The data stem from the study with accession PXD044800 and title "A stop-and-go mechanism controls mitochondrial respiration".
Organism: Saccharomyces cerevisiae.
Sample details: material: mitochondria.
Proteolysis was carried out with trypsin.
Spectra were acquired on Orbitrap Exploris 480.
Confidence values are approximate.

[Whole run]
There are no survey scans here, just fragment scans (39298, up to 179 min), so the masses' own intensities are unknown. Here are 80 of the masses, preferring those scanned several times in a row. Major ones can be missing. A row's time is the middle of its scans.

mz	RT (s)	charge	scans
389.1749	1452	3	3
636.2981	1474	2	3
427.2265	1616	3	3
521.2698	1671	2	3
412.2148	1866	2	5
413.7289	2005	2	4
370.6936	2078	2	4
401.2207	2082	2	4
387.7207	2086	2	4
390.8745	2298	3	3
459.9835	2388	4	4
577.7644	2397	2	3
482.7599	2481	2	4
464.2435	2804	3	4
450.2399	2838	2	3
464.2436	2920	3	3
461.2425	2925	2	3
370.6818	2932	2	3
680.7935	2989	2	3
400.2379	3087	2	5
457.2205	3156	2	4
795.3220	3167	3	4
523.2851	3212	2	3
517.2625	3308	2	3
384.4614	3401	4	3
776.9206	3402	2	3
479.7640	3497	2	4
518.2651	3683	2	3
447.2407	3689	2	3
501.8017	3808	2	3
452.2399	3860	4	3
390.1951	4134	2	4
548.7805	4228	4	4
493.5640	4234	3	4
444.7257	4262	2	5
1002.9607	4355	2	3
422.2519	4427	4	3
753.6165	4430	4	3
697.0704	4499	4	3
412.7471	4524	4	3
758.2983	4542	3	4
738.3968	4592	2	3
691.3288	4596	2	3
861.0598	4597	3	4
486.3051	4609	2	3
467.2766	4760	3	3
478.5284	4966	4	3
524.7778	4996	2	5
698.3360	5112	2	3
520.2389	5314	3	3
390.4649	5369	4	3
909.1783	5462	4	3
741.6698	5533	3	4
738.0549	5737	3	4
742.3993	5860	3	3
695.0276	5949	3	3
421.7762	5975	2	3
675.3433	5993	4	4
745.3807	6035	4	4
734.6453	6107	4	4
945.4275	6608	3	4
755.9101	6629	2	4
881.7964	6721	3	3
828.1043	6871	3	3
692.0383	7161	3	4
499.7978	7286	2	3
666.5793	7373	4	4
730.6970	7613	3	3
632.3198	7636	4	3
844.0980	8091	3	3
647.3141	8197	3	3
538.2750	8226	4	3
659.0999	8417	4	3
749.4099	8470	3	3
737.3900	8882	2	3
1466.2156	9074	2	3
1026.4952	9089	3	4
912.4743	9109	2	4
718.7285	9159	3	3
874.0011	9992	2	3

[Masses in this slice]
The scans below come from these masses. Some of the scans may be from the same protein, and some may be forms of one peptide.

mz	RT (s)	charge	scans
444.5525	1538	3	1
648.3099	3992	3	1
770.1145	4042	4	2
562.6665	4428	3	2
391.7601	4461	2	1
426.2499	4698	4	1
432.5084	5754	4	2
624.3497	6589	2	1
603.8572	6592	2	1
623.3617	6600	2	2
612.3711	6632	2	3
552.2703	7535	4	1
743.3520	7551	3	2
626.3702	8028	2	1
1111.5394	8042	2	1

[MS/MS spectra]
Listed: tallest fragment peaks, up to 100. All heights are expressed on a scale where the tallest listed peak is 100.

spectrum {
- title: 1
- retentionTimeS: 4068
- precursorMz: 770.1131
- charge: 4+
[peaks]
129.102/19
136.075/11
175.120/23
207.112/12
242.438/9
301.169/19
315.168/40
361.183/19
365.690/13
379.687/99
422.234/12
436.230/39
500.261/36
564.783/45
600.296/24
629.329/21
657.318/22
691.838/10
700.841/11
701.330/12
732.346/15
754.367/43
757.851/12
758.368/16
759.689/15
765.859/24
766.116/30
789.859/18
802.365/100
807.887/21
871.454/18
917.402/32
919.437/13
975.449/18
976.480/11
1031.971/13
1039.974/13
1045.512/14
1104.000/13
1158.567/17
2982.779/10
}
Possible sequences:
- HRTPHEIQEANSVDM[Oxidation]SALKDPQTDADR [99%]
Source protein: Cytochrome b-c1 complex subunit Rieske, mitochondrial (RIP1, P08067)
Ion assignments: 175.120 -> y1 +R, 361.183 -> y3 +AD, 802.365 -> y7, 917.402 -> y8 +D, 1158.567 -> y10 +LK, 732.346 -> y13^2 +M[Oxidation]SA, 789.859 -> y14^2 +D, 975.449 -> y18^2, 1039.974 -> y19^2 +E, 1104.000 -> y20^2 +Q, 629.329 -> b5, 315.168 -> b5^2, 758.368 -> b6 +E, 379.687 -> b6^2, 871.454 -> b7 +I, 436.230 -> b7^2, 500.261 -> b8^2 +Q, 564.783 -> b9^2 +E, 600.296 -> b10^2 +A, 657.318 -> b11^2 +N, 700.841 -> b12^2 +S, 807.887 -> b14^2 +VD, 691.838 -> b12-18^2, 765.859 -> prec-17^4, 766.116 -> prec-17^4 isotope

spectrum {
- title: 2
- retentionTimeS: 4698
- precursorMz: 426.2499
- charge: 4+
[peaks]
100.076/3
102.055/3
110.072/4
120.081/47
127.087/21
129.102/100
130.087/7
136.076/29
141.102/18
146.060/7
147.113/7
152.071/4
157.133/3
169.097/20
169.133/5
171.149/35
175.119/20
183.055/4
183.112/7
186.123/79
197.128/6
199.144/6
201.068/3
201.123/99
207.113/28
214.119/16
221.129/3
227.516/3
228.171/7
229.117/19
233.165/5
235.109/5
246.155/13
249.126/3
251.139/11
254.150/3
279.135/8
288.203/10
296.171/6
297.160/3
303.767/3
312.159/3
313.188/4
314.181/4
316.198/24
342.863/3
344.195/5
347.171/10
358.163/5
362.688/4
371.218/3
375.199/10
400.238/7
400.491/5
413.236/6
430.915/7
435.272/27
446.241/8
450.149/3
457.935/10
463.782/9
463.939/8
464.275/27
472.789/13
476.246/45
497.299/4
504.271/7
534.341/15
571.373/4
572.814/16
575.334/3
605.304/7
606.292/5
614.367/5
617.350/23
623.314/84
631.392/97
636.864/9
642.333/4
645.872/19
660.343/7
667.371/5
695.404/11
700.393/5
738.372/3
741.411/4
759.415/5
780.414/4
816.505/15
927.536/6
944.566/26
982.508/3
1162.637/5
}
Possible sequences:
- NVVVKW[Dioxidation]QGKPVFIR [90%]
Source protein: Cytochrome b-c1 complex subunit Rieske, mitochondrial (RIP1, P08067)
Ion assignments: 175.119 -> y1 +R, 288.203 -> y2 +I, 435.272 -> y3 +F, 534.341 -> y4 +V, 631.392 -> y5 +P, 316.198 -> y5^2, 816.505 -> y7 +GK, 944.566 -> y8 +Q, 472.789 -> y8^2, 1162.637 -> y9 +W[Dioxidation], 645.872 -> y10^2 +K, 430.915 -> y10^3, 695.404 -> y11^2 +V, 463.939 -> y11^3, 214.119 -> b2 +NV, 313.188 -> b3 +V, 614.367 -> y5-17, 927.536 -> y8-17, 464.275 -> y8-17^2, 186.123 -> a2, 314.181 -> internal-QGK, 344.195 -> internal-PVF, 446.241 -> internal-VKW[Dioxidation], 120.081 -> imm(F)

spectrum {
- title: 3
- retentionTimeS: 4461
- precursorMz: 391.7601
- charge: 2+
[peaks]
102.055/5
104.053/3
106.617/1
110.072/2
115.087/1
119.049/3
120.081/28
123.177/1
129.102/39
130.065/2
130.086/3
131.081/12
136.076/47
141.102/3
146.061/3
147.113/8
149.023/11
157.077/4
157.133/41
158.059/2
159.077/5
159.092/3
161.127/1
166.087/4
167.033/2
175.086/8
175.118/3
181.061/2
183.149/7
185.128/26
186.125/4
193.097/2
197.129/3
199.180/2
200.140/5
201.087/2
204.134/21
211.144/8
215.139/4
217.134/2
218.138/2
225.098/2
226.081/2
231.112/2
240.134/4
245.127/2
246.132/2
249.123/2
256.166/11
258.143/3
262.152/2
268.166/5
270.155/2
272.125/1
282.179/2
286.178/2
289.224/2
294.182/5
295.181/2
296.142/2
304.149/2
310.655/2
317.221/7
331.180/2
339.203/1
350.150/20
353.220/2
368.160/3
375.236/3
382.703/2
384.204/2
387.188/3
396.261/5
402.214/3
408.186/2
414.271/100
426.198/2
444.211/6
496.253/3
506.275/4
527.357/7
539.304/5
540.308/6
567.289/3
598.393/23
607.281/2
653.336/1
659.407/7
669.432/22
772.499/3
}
Possible sequences:
- LAAIPLGK [99%]
Source protein: Cytochrome b-c1 complex subunit Rieske, mitochondrial (RIP1, P08067)
Ion assignments: 147.113 -> y1 +K, 204.134 -> y2 +G, 317.221 -> y3 +L, 414.271 -> y4 +P, 527.357 -> y5 +I, 598.393 -> y6 +A, 669.432 -> y7 +A, 185.128 -> b2 +LA, 256.166 -> b3 +A, 129.102 -> y1-18, 130.086 -> y1-17, 186.125 -> y2-18, 396.261 -> y4-18, 157.133 -> a2, 183.149 -> internal-IP-28, 211.144 -> internal-IP, 268.166 -> internal-PLG, 282.179 -> internal-AIP, 353.220 -> internal-AAIP

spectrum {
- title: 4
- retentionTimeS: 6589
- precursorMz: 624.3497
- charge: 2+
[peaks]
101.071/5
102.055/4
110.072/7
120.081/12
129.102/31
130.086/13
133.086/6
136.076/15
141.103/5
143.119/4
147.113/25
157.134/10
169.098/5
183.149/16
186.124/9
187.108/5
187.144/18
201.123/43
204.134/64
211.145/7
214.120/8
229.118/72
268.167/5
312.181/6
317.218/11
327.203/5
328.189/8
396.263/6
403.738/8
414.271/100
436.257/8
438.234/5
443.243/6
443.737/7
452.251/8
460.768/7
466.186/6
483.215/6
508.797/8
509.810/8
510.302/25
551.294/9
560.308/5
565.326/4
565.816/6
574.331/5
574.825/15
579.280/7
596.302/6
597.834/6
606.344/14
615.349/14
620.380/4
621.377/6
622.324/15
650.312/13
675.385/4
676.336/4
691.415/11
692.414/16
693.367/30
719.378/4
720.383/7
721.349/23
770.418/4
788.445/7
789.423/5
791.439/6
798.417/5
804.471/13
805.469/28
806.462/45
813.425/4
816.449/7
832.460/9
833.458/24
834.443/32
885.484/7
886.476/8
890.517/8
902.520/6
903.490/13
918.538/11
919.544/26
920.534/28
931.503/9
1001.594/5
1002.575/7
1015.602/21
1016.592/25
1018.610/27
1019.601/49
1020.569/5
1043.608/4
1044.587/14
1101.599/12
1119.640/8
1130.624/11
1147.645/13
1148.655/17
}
Possible sequences: unidentified

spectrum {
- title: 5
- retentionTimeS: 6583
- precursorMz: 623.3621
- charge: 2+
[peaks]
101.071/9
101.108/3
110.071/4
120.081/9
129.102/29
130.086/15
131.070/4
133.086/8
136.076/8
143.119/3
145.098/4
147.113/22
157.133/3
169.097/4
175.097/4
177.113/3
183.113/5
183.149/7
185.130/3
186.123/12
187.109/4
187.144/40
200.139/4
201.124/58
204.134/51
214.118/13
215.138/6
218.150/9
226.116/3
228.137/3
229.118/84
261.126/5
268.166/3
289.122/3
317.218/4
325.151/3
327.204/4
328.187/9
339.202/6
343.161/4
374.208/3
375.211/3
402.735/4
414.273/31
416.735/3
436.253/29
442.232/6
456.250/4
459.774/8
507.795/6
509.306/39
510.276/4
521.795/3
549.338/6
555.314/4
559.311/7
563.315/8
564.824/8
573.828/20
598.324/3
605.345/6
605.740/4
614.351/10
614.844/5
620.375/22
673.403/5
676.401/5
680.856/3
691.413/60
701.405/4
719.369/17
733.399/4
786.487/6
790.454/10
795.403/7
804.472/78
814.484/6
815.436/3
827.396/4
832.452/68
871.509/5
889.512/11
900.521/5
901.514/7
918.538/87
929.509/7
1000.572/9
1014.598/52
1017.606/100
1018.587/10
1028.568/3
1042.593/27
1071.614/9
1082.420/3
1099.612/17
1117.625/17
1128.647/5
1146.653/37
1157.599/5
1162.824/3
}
Possible sequences: no peptide assigned

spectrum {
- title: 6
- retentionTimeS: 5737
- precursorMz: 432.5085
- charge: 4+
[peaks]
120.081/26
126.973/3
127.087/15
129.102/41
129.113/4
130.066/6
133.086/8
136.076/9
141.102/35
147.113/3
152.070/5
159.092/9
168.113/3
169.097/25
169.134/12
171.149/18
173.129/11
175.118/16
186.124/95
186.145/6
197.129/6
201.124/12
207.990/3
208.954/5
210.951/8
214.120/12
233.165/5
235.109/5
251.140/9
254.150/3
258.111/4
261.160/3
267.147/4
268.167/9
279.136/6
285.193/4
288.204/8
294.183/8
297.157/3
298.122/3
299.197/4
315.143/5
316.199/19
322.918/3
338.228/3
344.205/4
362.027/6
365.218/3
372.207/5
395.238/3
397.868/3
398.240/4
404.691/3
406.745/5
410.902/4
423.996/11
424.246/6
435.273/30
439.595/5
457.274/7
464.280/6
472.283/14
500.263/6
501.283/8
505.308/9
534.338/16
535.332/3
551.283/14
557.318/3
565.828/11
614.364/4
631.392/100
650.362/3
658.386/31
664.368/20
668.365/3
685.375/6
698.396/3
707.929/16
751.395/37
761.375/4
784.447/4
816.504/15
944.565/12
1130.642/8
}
Relative to scan 2, the neutral mass is about 25.03 Da heavier. Shared peaks include that scan's y1, y2, y3, y4, y5, y5^2, y7 and y8. Shifted by that mass, divided by the ion's charge: scan 2's y10^2 to 658.386, y11^2 to 707.929, y11^3 to 472.283.
Possible sequences:
- NVVVK[Carbamidomethyl]WQGKPVFIR [90%]
Source protein: Cytochrome b-c1 complex subunit Rieske, mitochondrial (RIP1, P08067)
Ion assignments: 175.118 -> y1 +R, 288.204 -> y2 +I, 435.273 -> y3 +F, 534.338 -> y4 +V, 631.392 -> y5 +P, 316.199 -> y5^2, 816.504 -> y7 +GK, 944.565 -> y8 +Q, 1130.642 -> y9 +W, 565.828 -> y9^2, 658.386 -> y10^2 +K[Carbamidomethyl], 707.929 -> y11^2 +V, 472.283 -> y11^3, 505.308 -> y12^3 +V, 214.120 -> b2 +NV, 614.364 -> y5-17, 464.280 -> y8-17^2, 557.318 -> y9-17^2, 186.124 -> a2, 285.193 -> a3, 169.134 -> internal-PV-28, 197.129 -> internal-PV, 233.165 -> internal-FI-28, 261.160 -> internal-FI, 315.143 -> internal-WQ, 500.263 -> internal-K[Carbamidomethyl]WQ, 120.081 -> imm(F), 129.113 -> imm(R), 159.092 -> imm(W)

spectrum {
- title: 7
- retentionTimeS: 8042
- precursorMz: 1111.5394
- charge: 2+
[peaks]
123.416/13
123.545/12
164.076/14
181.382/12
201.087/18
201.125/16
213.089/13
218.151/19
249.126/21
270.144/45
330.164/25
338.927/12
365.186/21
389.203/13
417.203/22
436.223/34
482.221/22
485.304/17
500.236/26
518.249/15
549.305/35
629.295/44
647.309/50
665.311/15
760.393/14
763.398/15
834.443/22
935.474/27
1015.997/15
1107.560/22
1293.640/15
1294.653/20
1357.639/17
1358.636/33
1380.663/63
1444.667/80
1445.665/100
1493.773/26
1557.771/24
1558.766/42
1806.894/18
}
Possible sequences:
- STVETFISSM[Dioxidation]TATADVLAM[Oxidation]AK [90%]
Source protein: Cytochrome b-c1 complex subunit Rieske, mitochondrial (RIP1, P08067)
Ion assignments: 218.151 -> y2 +AK, 365.186 -> y3 +M[Oxidation], 436.223 -> y4 +A, 549.305 -> y5 +L, 763.398 -> y7 +DV, 834.443 -> y8 +A, 935.474 -> y9 +T, 1107.560 -> y11 +TA, 1357.639 -> y13 +SM[Dioxidation], 1444.667 -> y14 +S, 1557.771 -> y15 +I, 417.203 -> b4, 518.249 -> b5 +T, 665.311 -> b6 +F, 201.125 -> y2-17, 1293.640 -> y13-64, 1380.663 -> y14-64, 270.144 -> b3-18, 500.236 -> b5-18, 647.309 -> b6-18, 760.393 -> b7-18, 389.203 -> a4, 249.126 -> internal-TF, 330.164 -> internal-TVE, 1294.653 -> y13-64 isotope, 1445.665 -> y14 isotope, 1558.766 -> y15 isotope

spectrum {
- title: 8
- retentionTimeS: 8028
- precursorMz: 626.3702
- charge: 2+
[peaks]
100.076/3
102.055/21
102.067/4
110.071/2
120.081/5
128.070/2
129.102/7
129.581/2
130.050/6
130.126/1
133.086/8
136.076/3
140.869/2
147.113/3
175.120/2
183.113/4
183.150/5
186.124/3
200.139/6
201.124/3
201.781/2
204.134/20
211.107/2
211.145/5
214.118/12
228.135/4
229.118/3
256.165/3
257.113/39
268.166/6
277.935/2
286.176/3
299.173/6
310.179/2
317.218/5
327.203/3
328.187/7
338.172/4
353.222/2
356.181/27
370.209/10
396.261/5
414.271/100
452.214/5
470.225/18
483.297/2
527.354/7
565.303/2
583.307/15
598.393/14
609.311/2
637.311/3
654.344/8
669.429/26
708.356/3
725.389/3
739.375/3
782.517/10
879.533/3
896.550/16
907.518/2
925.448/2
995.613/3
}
Against scan 3, the neutral mass is about 469.22 Da heavier. Shared peaks include scan 3's y1, y2, y3, y4, y5, y6 and y7. Moved by the same mass: that scan's b2 to 654.344 (b6 here), b3 to 725.389 (b7 here).
Possible sequences:
- [Formyl]-VEVNLAAIPLGK [85%]
Source protein: Cytochrome b-c1 complex subunit Rieske, mitochondrial (RIP1, P08067)
Ion assignments: 147.113 -> y1 +K, 204.134 -> y2 +G, 317.218 -> y3 +L, 414.271 -> y4 +P, 527.354 -> y5 +I, 598.393 -> y6 +A, 669.429 -> y7 +A, 782.517 -> y8 +L, 896.550 -> y9 +N, 995.613 -> y10 +V, 128.070 -> b1 +[Formyl]-V, 257.113 -> b2 +E, 356.181 -> b3 +V, 470.225 -> b4 +N, 583.307 -> b5 +L, 654.344 -> b6 +A, 725.389 -> b7 +A, 129.102 -> y1-18, 186.124 -> y2-18, 396.261 -> y4-18, 879.533 -> y9-17, 338.172 -> b3-18, 452.214 -> b4-18, 565.303 -> b5-18, 637.311 -> b6-17, 708.356 -> b7-17, 100.076 -> a1, 229.118 -> a2, 328.187 -> a3, 183.150 -> internal-IP-28, 200.139 -> internal-NL-28, 211.145 -> internal-IP, 214.118 -> internal-VN, 228.135 -> internal-NL, 256.165 -> internal-LAA, 268.166 -> internal-PLG, 299.173 -> internal-NLA, 327.203 -> internal-VNL, 370.209 -> internal-NLAA, 102.055 -> imm(E)

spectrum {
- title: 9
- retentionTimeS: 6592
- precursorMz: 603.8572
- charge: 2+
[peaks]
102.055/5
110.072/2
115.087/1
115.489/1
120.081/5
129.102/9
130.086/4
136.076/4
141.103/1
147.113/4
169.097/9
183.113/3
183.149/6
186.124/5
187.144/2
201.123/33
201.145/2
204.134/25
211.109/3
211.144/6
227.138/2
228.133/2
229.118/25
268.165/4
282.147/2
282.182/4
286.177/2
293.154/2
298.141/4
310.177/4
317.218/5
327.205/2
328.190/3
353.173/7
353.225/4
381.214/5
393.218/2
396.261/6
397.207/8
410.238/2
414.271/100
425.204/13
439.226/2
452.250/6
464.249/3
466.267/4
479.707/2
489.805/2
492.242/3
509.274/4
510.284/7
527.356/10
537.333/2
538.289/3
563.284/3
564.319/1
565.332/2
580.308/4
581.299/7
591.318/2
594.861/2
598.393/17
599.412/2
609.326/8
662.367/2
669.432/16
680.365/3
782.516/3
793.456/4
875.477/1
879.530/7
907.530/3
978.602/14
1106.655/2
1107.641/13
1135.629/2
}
Relative to scan 8, this peptide measures about 45.03 Da lighter. The peaks in common include scan 8's y1, y2, y3, y4, y5, y6, y7 and y8. Moved by the same mass: that scan's b4 to 425.204, b5 to 538.289, b6 to 609.326, b7 to 680.365.
Possible sequences:
- VEVN[Ammonia-loss]LAAIPLGK [90%]
Source protein: Cytochrome b-c1 complex subunit Rieske, mitochondrial (RIP1, P08067)
Ion assignments: 147.113 -> y1 +K, 204.134 -> y2 +G, 317.218 -> y3 +L, 414.271 -> y4 +P, 527.356 -> y5 +I, 598.393 -> y6 +A, 669.432 -> y7 +A, 782.516 -> y8 +L, 879.530 -> y9 +N[Ammonia-loss], 978.602 -> y10 +V, 489.805 -> y10^2, 1107.641 -> y11 +E, 229.118 -> b2 +VE, 328.190 -> b3 +V, 425.204 -> b4 +N[Ammonia-loss], 538.289 -> b5 +L, 609.326 -> b6 +A, 680.365 -> b7 +A, 793.456 -> b8 +I, 129.102 -> y1-18, 130.086 -> y1-17, 186.124 -> y2-18, 396.261 -> y4-18, 211.109 -> b2-18, 310.177 -> b3-18, 591.318 -> b6-18, 201.123 -> a2, 397.207 -> a4, 594.861 -> prec-18^2, 183.149 -> internal-IP-28, 211.144 -> internal-IP, 268.165 -> internal-PLG, 282.147 -> internal-N[Ammonia-loss]LA, 282.182 -> internal-AIP, 381.214 -> internal-VN[Ammonia-loss]LA, 102.055 -> imm(E)

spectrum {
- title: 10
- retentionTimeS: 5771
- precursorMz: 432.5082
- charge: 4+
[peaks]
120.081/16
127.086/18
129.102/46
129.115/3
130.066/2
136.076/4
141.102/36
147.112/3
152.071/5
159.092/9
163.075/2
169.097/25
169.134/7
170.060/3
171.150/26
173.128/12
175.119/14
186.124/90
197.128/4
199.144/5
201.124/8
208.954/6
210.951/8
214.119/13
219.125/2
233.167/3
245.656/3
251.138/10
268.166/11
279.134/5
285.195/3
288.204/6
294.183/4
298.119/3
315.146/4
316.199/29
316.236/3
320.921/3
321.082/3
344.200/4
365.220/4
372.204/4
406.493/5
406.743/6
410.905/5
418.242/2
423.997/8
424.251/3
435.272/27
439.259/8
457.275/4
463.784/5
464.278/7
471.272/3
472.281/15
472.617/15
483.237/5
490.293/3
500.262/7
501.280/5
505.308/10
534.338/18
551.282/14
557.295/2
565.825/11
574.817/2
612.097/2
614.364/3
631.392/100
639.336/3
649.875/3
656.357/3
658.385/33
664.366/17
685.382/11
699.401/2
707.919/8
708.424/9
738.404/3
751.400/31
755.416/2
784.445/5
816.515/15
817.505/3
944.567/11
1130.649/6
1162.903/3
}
The same precursor as scan 6. The peaks in common include scan 6's y7, y8, y9, y9^2, y10^2, y11^2, y11^3 and y12^3.
Possible sequences:
- NVVVK[Carbamidomethyl]WQGKPVFIR [90%]
Source protein: Cytochrome b-c1 complex subunit Rieske, mitochondrial (RIP1, P08067)
Ion assignments: 175.119 -> y1 +R, 288.204 -> y2 +I, 435.272 -> y3 +F, 534.338 -> y4 +V, 631.392 -> y5 +P, 316.199 -> y5^2, 816.515 -> y7 +GK, 944.567 -> y8 +Q, 1130.649 -> y9 +W, 565.825 -> y9^2, 658.385 -> y10^2 +K[Carbamidomethyl], 439.259 -> y10^3, 707.919 -> y11^2 +V, 472.281 -> y11^3, 505.308 -> y12^3 +V, 214.119 -> b2 +NV, 418.242 -> y3-17, 614.364 -> y5-17, 464.278 -> y8-17^2, 649.875 -> y10-17^2, 699.401 -> y11-17^2, 186.124 -> a2, 285.195 -> a3, 169.134 -> internal-PV-28, 171.150 -> internal-VV-28, 197.128 -> internal-PV, 199.144 -> internal-VV, 315.146 -> internal-WQ, 344.200 -> internal-PVF, 372.204 -> internal-K[Carbamidomethyl]W, 471.272 -> internal-VK[Carbamidomethyl]W, 500.262 -> internal-K[Carbamidomethyl]WQ, 120.081 -> imm(F), 129.115 -> imm(R), 159.092 -> imm(W), 472.617 -> y11^3 isotope, 708.424 -> y11^2 isotope

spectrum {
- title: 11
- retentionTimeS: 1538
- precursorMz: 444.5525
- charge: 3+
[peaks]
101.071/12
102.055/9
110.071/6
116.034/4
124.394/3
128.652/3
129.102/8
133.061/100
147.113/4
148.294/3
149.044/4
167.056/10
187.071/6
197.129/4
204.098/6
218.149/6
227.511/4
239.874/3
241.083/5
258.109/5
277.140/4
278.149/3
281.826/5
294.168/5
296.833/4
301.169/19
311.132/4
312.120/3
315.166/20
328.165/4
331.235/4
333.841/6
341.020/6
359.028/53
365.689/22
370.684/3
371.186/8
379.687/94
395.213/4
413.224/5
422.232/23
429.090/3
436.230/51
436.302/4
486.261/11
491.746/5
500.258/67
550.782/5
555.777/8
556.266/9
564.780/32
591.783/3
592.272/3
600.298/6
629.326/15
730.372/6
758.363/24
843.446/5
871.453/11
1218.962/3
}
Against scan 1, the neutral mass is about 1745.79 Da lighter. Recurring here: scan 1's b5^2, b6, b6^2, b7, b7^2, b8^2, b9^2 and b10^2.
Possible sequences:
- HRTPHEIQEAN [99%]
Source protein: Cytochrome b-c1 complex subunit Rieske, mitochondrial (RIP1, P08067)
Ion assignments: 133.061 -> y1 +N, 204.098 -> y2 +A, 294.168 -> b2 +HR, 395.213 -> b3 +T, 629.326 -> b5 +PH, 315.166 -> b5^2, 758.363 -> b6 +E, 379.687 -> b6^2, 871.453 -> b7 +I, 436.230 -> b7^2, 500.258 -> b8^2 +Q, 564.780 -> b9^2 +E, 600.298 -> b10^2 +A, 116.034 -> y1-17, 187.071 -> y2-17, 556.266 -> y5-18, 277.140 -> b2-17, 370.684 -> b6-18^2, 491.746 -> b8-17^2, 555.777 -> b9-18^2, 591.783 -> b10-17^2, 730.372 -> a6, 258.109 -> internal-QE, 101.071 -> imm(Q), 102.055 -> imm(E), 110.071 -> imm(H)

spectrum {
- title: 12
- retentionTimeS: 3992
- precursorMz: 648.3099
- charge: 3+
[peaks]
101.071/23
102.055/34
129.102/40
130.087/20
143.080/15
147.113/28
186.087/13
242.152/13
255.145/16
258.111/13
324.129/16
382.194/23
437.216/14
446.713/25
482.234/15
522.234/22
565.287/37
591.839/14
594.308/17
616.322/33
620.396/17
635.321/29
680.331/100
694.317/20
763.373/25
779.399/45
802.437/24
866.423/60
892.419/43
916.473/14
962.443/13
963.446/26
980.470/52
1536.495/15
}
Possible sequences:
- TPH[Carbamidomethyl]EIQEANSVDM[Oxidation]SALK [55%]
- TPHE[Carbamidomethyl]IQEANSVDM[Oxidation]SALK [10%]
- [Carbamidomethyl]-TPHEIQEANSVDM[Oxidation]SALK [5%]
Source protein: Cytochrome b-c1 complex subunit Rieske, mitochondrial (RIP1, P08067), if the peptide is right
Ion assignments under the best match: 147.113 -> y1 +K, 680.331 -> y6, 779.399 -> y7 +V, 866.423 -> y8 +S, 980.470 -> y9 +N, 522.234 -> b4, 635.321 -> b5 +I, 763.373 -> b6 +Q, 382.194 -> b6^2, 892.419 -> b7 +E, 446.713 -> b7^2, 963.446 -> b8 +A, 482.234 -> b8^2, 129.102 -> y1-18, 130.087 -> y1-17, 802.437 -> y8-64, 916.473 -> y9-64, 962.443 -> y9-18, 186.087 -> internal-AN, 242.152 -> internal-IQ, 258.111 -> internal-QE, 324.129 -> internal-H[Carbamidomethyl]E, 437.216 -> internal-H[Carbamidomethyl]EI, 101.071 -> imm(Q), 102.055 -> imm(E)

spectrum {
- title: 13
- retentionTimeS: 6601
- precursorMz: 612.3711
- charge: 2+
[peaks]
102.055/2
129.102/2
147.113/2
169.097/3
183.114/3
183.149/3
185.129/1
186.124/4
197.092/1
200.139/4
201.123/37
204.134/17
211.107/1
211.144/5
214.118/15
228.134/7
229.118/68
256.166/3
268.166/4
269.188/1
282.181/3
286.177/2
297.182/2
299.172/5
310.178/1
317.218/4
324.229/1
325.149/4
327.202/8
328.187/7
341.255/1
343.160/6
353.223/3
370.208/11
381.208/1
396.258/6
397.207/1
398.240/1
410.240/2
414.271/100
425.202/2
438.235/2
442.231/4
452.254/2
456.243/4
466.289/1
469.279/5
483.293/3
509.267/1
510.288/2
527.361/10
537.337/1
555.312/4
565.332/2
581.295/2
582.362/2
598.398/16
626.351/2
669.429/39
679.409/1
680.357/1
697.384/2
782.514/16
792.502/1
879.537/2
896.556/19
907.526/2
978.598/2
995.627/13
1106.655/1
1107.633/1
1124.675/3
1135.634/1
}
Against scan 9, this peptide measures about 17.03 Da heavier. Recurring here: that scan's y1, y2, y3, y4, y5, y6, y7 and y8. Shifted by that mass: scan 9's b4 to 442.231, b5 to 555.312, b6 to 626.351, b7 to 697.384, y9 to 896.556.
Possible sequences:
- VEVNLAAIPLGK [99%]
Source protein: Cytochrome b-c1 complex subunit Rieske, mitochondrial (RIP1, P08067)
Ion assignments: 147.113 -> y1 +K, 204.134 -> y2 +G, 317.218 -> y3 +L, 414.271 -> y4 +P, 527.361 -> y5 +I, 598.398 -> y6 +A, 669.429 -> y7 +A, 782.514 -> y8 +L, 896.556 -> y9 +N, 995.627 -> y10 +V, 1124.675 -> y11 +E, 229.118 -> b2 +VE, 328.187 -> b3 +V, 442.231 -> b4 +N, 555.312 -> b5 +L, 626.351 -> b6 +A, 697.384 -> b7 +A, 907.526 -> b9 +IP, 129.102 -> y1-18, 186.124 -> y2-18, 396.258 -> y4-18, 879.537 -> y9-17, 978.598 -> y10-17, 1106.655 -> y11-18, 1107.633 -> y11-17, 211.107 -> b2-18, 310.178 -> b3-18, 425.202 -> b4-17, 680.357 -> b7-17, 201.123 -> a2, 183.149 -> internal-IP-28, 185.129 -> internal-LA, 200.139 -> internal-NL-28, 211.144 -> internal-IP, 214.118 -> internal-VN, 228.134 -> internal-NL, 256.166 -> internal-LAA, 268.166 -> internal-PLG, 282.181 -> internal-AIP, 299.172 -> internal-NLA, 324.229 -> internal-IPL, 325.149 -> internal-EVN-18, 327.202 -> internal-VNL, 343.160 -> internal-EVN, 370.208 -> internal-NLAA, 398.240 -> internal-VNLA, 456.243 -> internal-EVNL, 102.055 -> imm(E)

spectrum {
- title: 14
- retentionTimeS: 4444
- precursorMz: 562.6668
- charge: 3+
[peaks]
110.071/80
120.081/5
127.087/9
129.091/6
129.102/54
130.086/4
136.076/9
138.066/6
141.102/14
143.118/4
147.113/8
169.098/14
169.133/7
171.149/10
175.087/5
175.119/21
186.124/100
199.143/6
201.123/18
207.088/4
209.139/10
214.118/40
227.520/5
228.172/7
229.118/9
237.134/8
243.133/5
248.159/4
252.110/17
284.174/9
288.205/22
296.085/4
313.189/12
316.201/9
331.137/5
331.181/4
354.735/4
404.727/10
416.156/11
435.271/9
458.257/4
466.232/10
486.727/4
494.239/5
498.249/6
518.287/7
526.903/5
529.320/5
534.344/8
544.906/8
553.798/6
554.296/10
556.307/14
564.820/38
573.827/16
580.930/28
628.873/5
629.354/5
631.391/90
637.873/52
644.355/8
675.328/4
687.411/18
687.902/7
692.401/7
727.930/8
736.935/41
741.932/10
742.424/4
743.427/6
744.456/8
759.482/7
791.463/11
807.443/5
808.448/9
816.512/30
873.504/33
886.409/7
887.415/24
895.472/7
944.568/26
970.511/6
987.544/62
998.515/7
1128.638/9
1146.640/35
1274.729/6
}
Relative to scan 10, the neutral mass is about 41.03 Da lighter. Shared peaks include that scan's y1, y2, y3, y4, y5, y5^2, y7 and y8. Moved by the same mass, divided by the ion's charge: that scan's y10^2 to 637.873, y11^2 to 687.411.
Possible sequences:
- NVVVKW[Oxidation]QGKPVFIR [90%]
Source protein: Cytochrome b-c1 complex subunit Rieske, mitochondrial (RIP1, P08067)
Ion assignments: 175.119 -> y1 +R, 288.205 -> y2 +I, 435.271 -> y3 +F, 534.344 -> y4 +V, 631.391 -> y5 +P, 316.201 -> y5^2, 759.482 -> y6 +K, 816.512 -> y7 +G, 944.568 -> y8 +Q, 1146.640 -> y9 +W[Oxidation], 573.827 -> y9^2, 1274.729 -> y10 +K, 637.873 -> y10^2, 687.411 -> y11^2 +V, 736.935 -> y12^2 +V, 214.118 -> b2 +NV, 313.189 -> b3 +V, 742.424 -> b6 +VKW[Oxidation], 629.354 -> y10-17^2, 186.124 -> a2, 171.149 -> internal-VV-28, 199.143 -> internal-VV, 228.172 -> internal-VK, 120.081 -> imm(F)

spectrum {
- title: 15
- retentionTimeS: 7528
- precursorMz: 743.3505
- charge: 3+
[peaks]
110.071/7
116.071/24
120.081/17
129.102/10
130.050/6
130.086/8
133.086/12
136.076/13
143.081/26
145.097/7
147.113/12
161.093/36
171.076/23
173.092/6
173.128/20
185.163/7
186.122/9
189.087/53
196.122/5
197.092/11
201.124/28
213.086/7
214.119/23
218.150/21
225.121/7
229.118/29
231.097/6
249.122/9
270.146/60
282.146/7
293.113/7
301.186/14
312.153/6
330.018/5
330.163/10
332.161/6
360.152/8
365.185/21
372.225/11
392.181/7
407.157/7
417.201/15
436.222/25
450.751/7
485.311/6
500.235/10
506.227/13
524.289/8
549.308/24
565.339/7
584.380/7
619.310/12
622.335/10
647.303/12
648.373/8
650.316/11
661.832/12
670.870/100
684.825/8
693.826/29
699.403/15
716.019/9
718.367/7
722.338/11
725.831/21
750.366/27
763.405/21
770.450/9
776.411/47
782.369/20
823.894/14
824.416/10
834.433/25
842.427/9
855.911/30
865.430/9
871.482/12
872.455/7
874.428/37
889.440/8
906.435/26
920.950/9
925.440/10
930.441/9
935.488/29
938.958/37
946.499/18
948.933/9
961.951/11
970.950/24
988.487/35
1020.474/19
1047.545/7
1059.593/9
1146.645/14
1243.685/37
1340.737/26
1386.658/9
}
Possible sequences: no peptide assigned

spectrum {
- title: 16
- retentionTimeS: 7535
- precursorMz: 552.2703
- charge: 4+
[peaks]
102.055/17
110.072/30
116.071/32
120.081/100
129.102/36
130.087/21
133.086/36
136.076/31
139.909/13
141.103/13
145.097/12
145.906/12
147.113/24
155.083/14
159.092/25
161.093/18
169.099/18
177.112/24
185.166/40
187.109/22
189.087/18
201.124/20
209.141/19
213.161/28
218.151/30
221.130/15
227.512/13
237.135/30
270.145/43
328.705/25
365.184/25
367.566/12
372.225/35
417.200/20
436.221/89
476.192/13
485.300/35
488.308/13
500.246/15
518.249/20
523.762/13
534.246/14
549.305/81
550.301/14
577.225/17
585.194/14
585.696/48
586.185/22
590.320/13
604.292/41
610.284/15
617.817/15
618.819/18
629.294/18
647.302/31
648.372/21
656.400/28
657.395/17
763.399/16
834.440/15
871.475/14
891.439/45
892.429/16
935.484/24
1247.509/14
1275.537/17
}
Against scan 7, this peptide measures about 16.01 Da lighter. Shared peaks include that scan's b5, y2, y3, y4, y5, y7, y8 and y9.
Possible sequences:
- STVETFISSM[Oxidation]TATADVLAM[Oxidation]AK [99%]
Source protein: Cytochrome b-c1 complex subunit Rieske, mitochondrial (RIP1, P08067)
Ion assignments: 147.113 -> y1 +K, 218.151 -> y2 +A, 365.184 -> y3 +M[Oxidation], 436.221 -> y4 +A, 549.305 -> y5 +L, 648.372 -> y6 +V, 763.399 -> y7 +D, 834.440 -> y8 +A, 935.484 -> y9 +T, 189.087 -> b2 +ST, 417.200 -> b4 +VE, 518.249 -> b5 +T, 129.102 -> y1-18, 130.087 -> y1-17, 201.124 -> y2-17, 372.225 -> y4-64, 270.145 -> b3-18, 647.302 -> b6-18, 161.093 -> a2, 102.055 -> imm(E), 120.081 -> imm(F)

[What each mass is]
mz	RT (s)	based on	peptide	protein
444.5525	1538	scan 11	HRTPHEIQEAN	RIP1
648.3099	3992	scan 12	TPH[Carbamidomethyl]EIQEANSVDM[Oxidation]SALK (uncertain)	RIP1, if the peptide is right
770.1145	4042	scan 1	HRTPHEIQEANSVDM[Oxidation]SALKDPQTDADR	RIP1
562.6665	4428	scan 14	NVVVKW[Oxidation]QGKPVFIR	RIP1
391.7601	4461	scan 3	LAAIPLGK	RIP1
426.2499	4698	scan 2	NVVVKW[Dioxidation]QGKPVFIR	RIP1
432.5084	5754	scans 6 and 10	NVVVK[Carbamidomethyl]WQGKPVFIR	RIP1
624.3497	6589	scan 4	no label	-
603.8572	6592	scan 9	VEVN[Ammonia-loss]LAAIPLGK	RIP1
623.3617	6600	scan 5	no label	-
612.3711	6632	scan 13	VEVNLAAIPLGK	RIP1
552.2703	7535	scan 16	STVETFISSM[Oxidation]TATADVLAM[Oxidation]AK	RIP1
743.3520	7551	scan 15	no label	-
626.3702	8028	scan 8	[Formyl]-VEVNLAAIPLGK	RIP1
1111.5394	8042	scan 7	STVETFISSM[Dioxidation]TATADVLAM[Oxidation]AK	RIP1

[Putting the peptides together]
- Scans 1, 2, 3, 6, 7, 8, 9, 10, 11, 13, 14 and 16: 6 peptides of Cytochrome b-c1 complex subunit Rieske, mitochondrial (RIP1, P08067). These scans cover residues 73-146 of its 215 residues. Scan 12 may belong here too.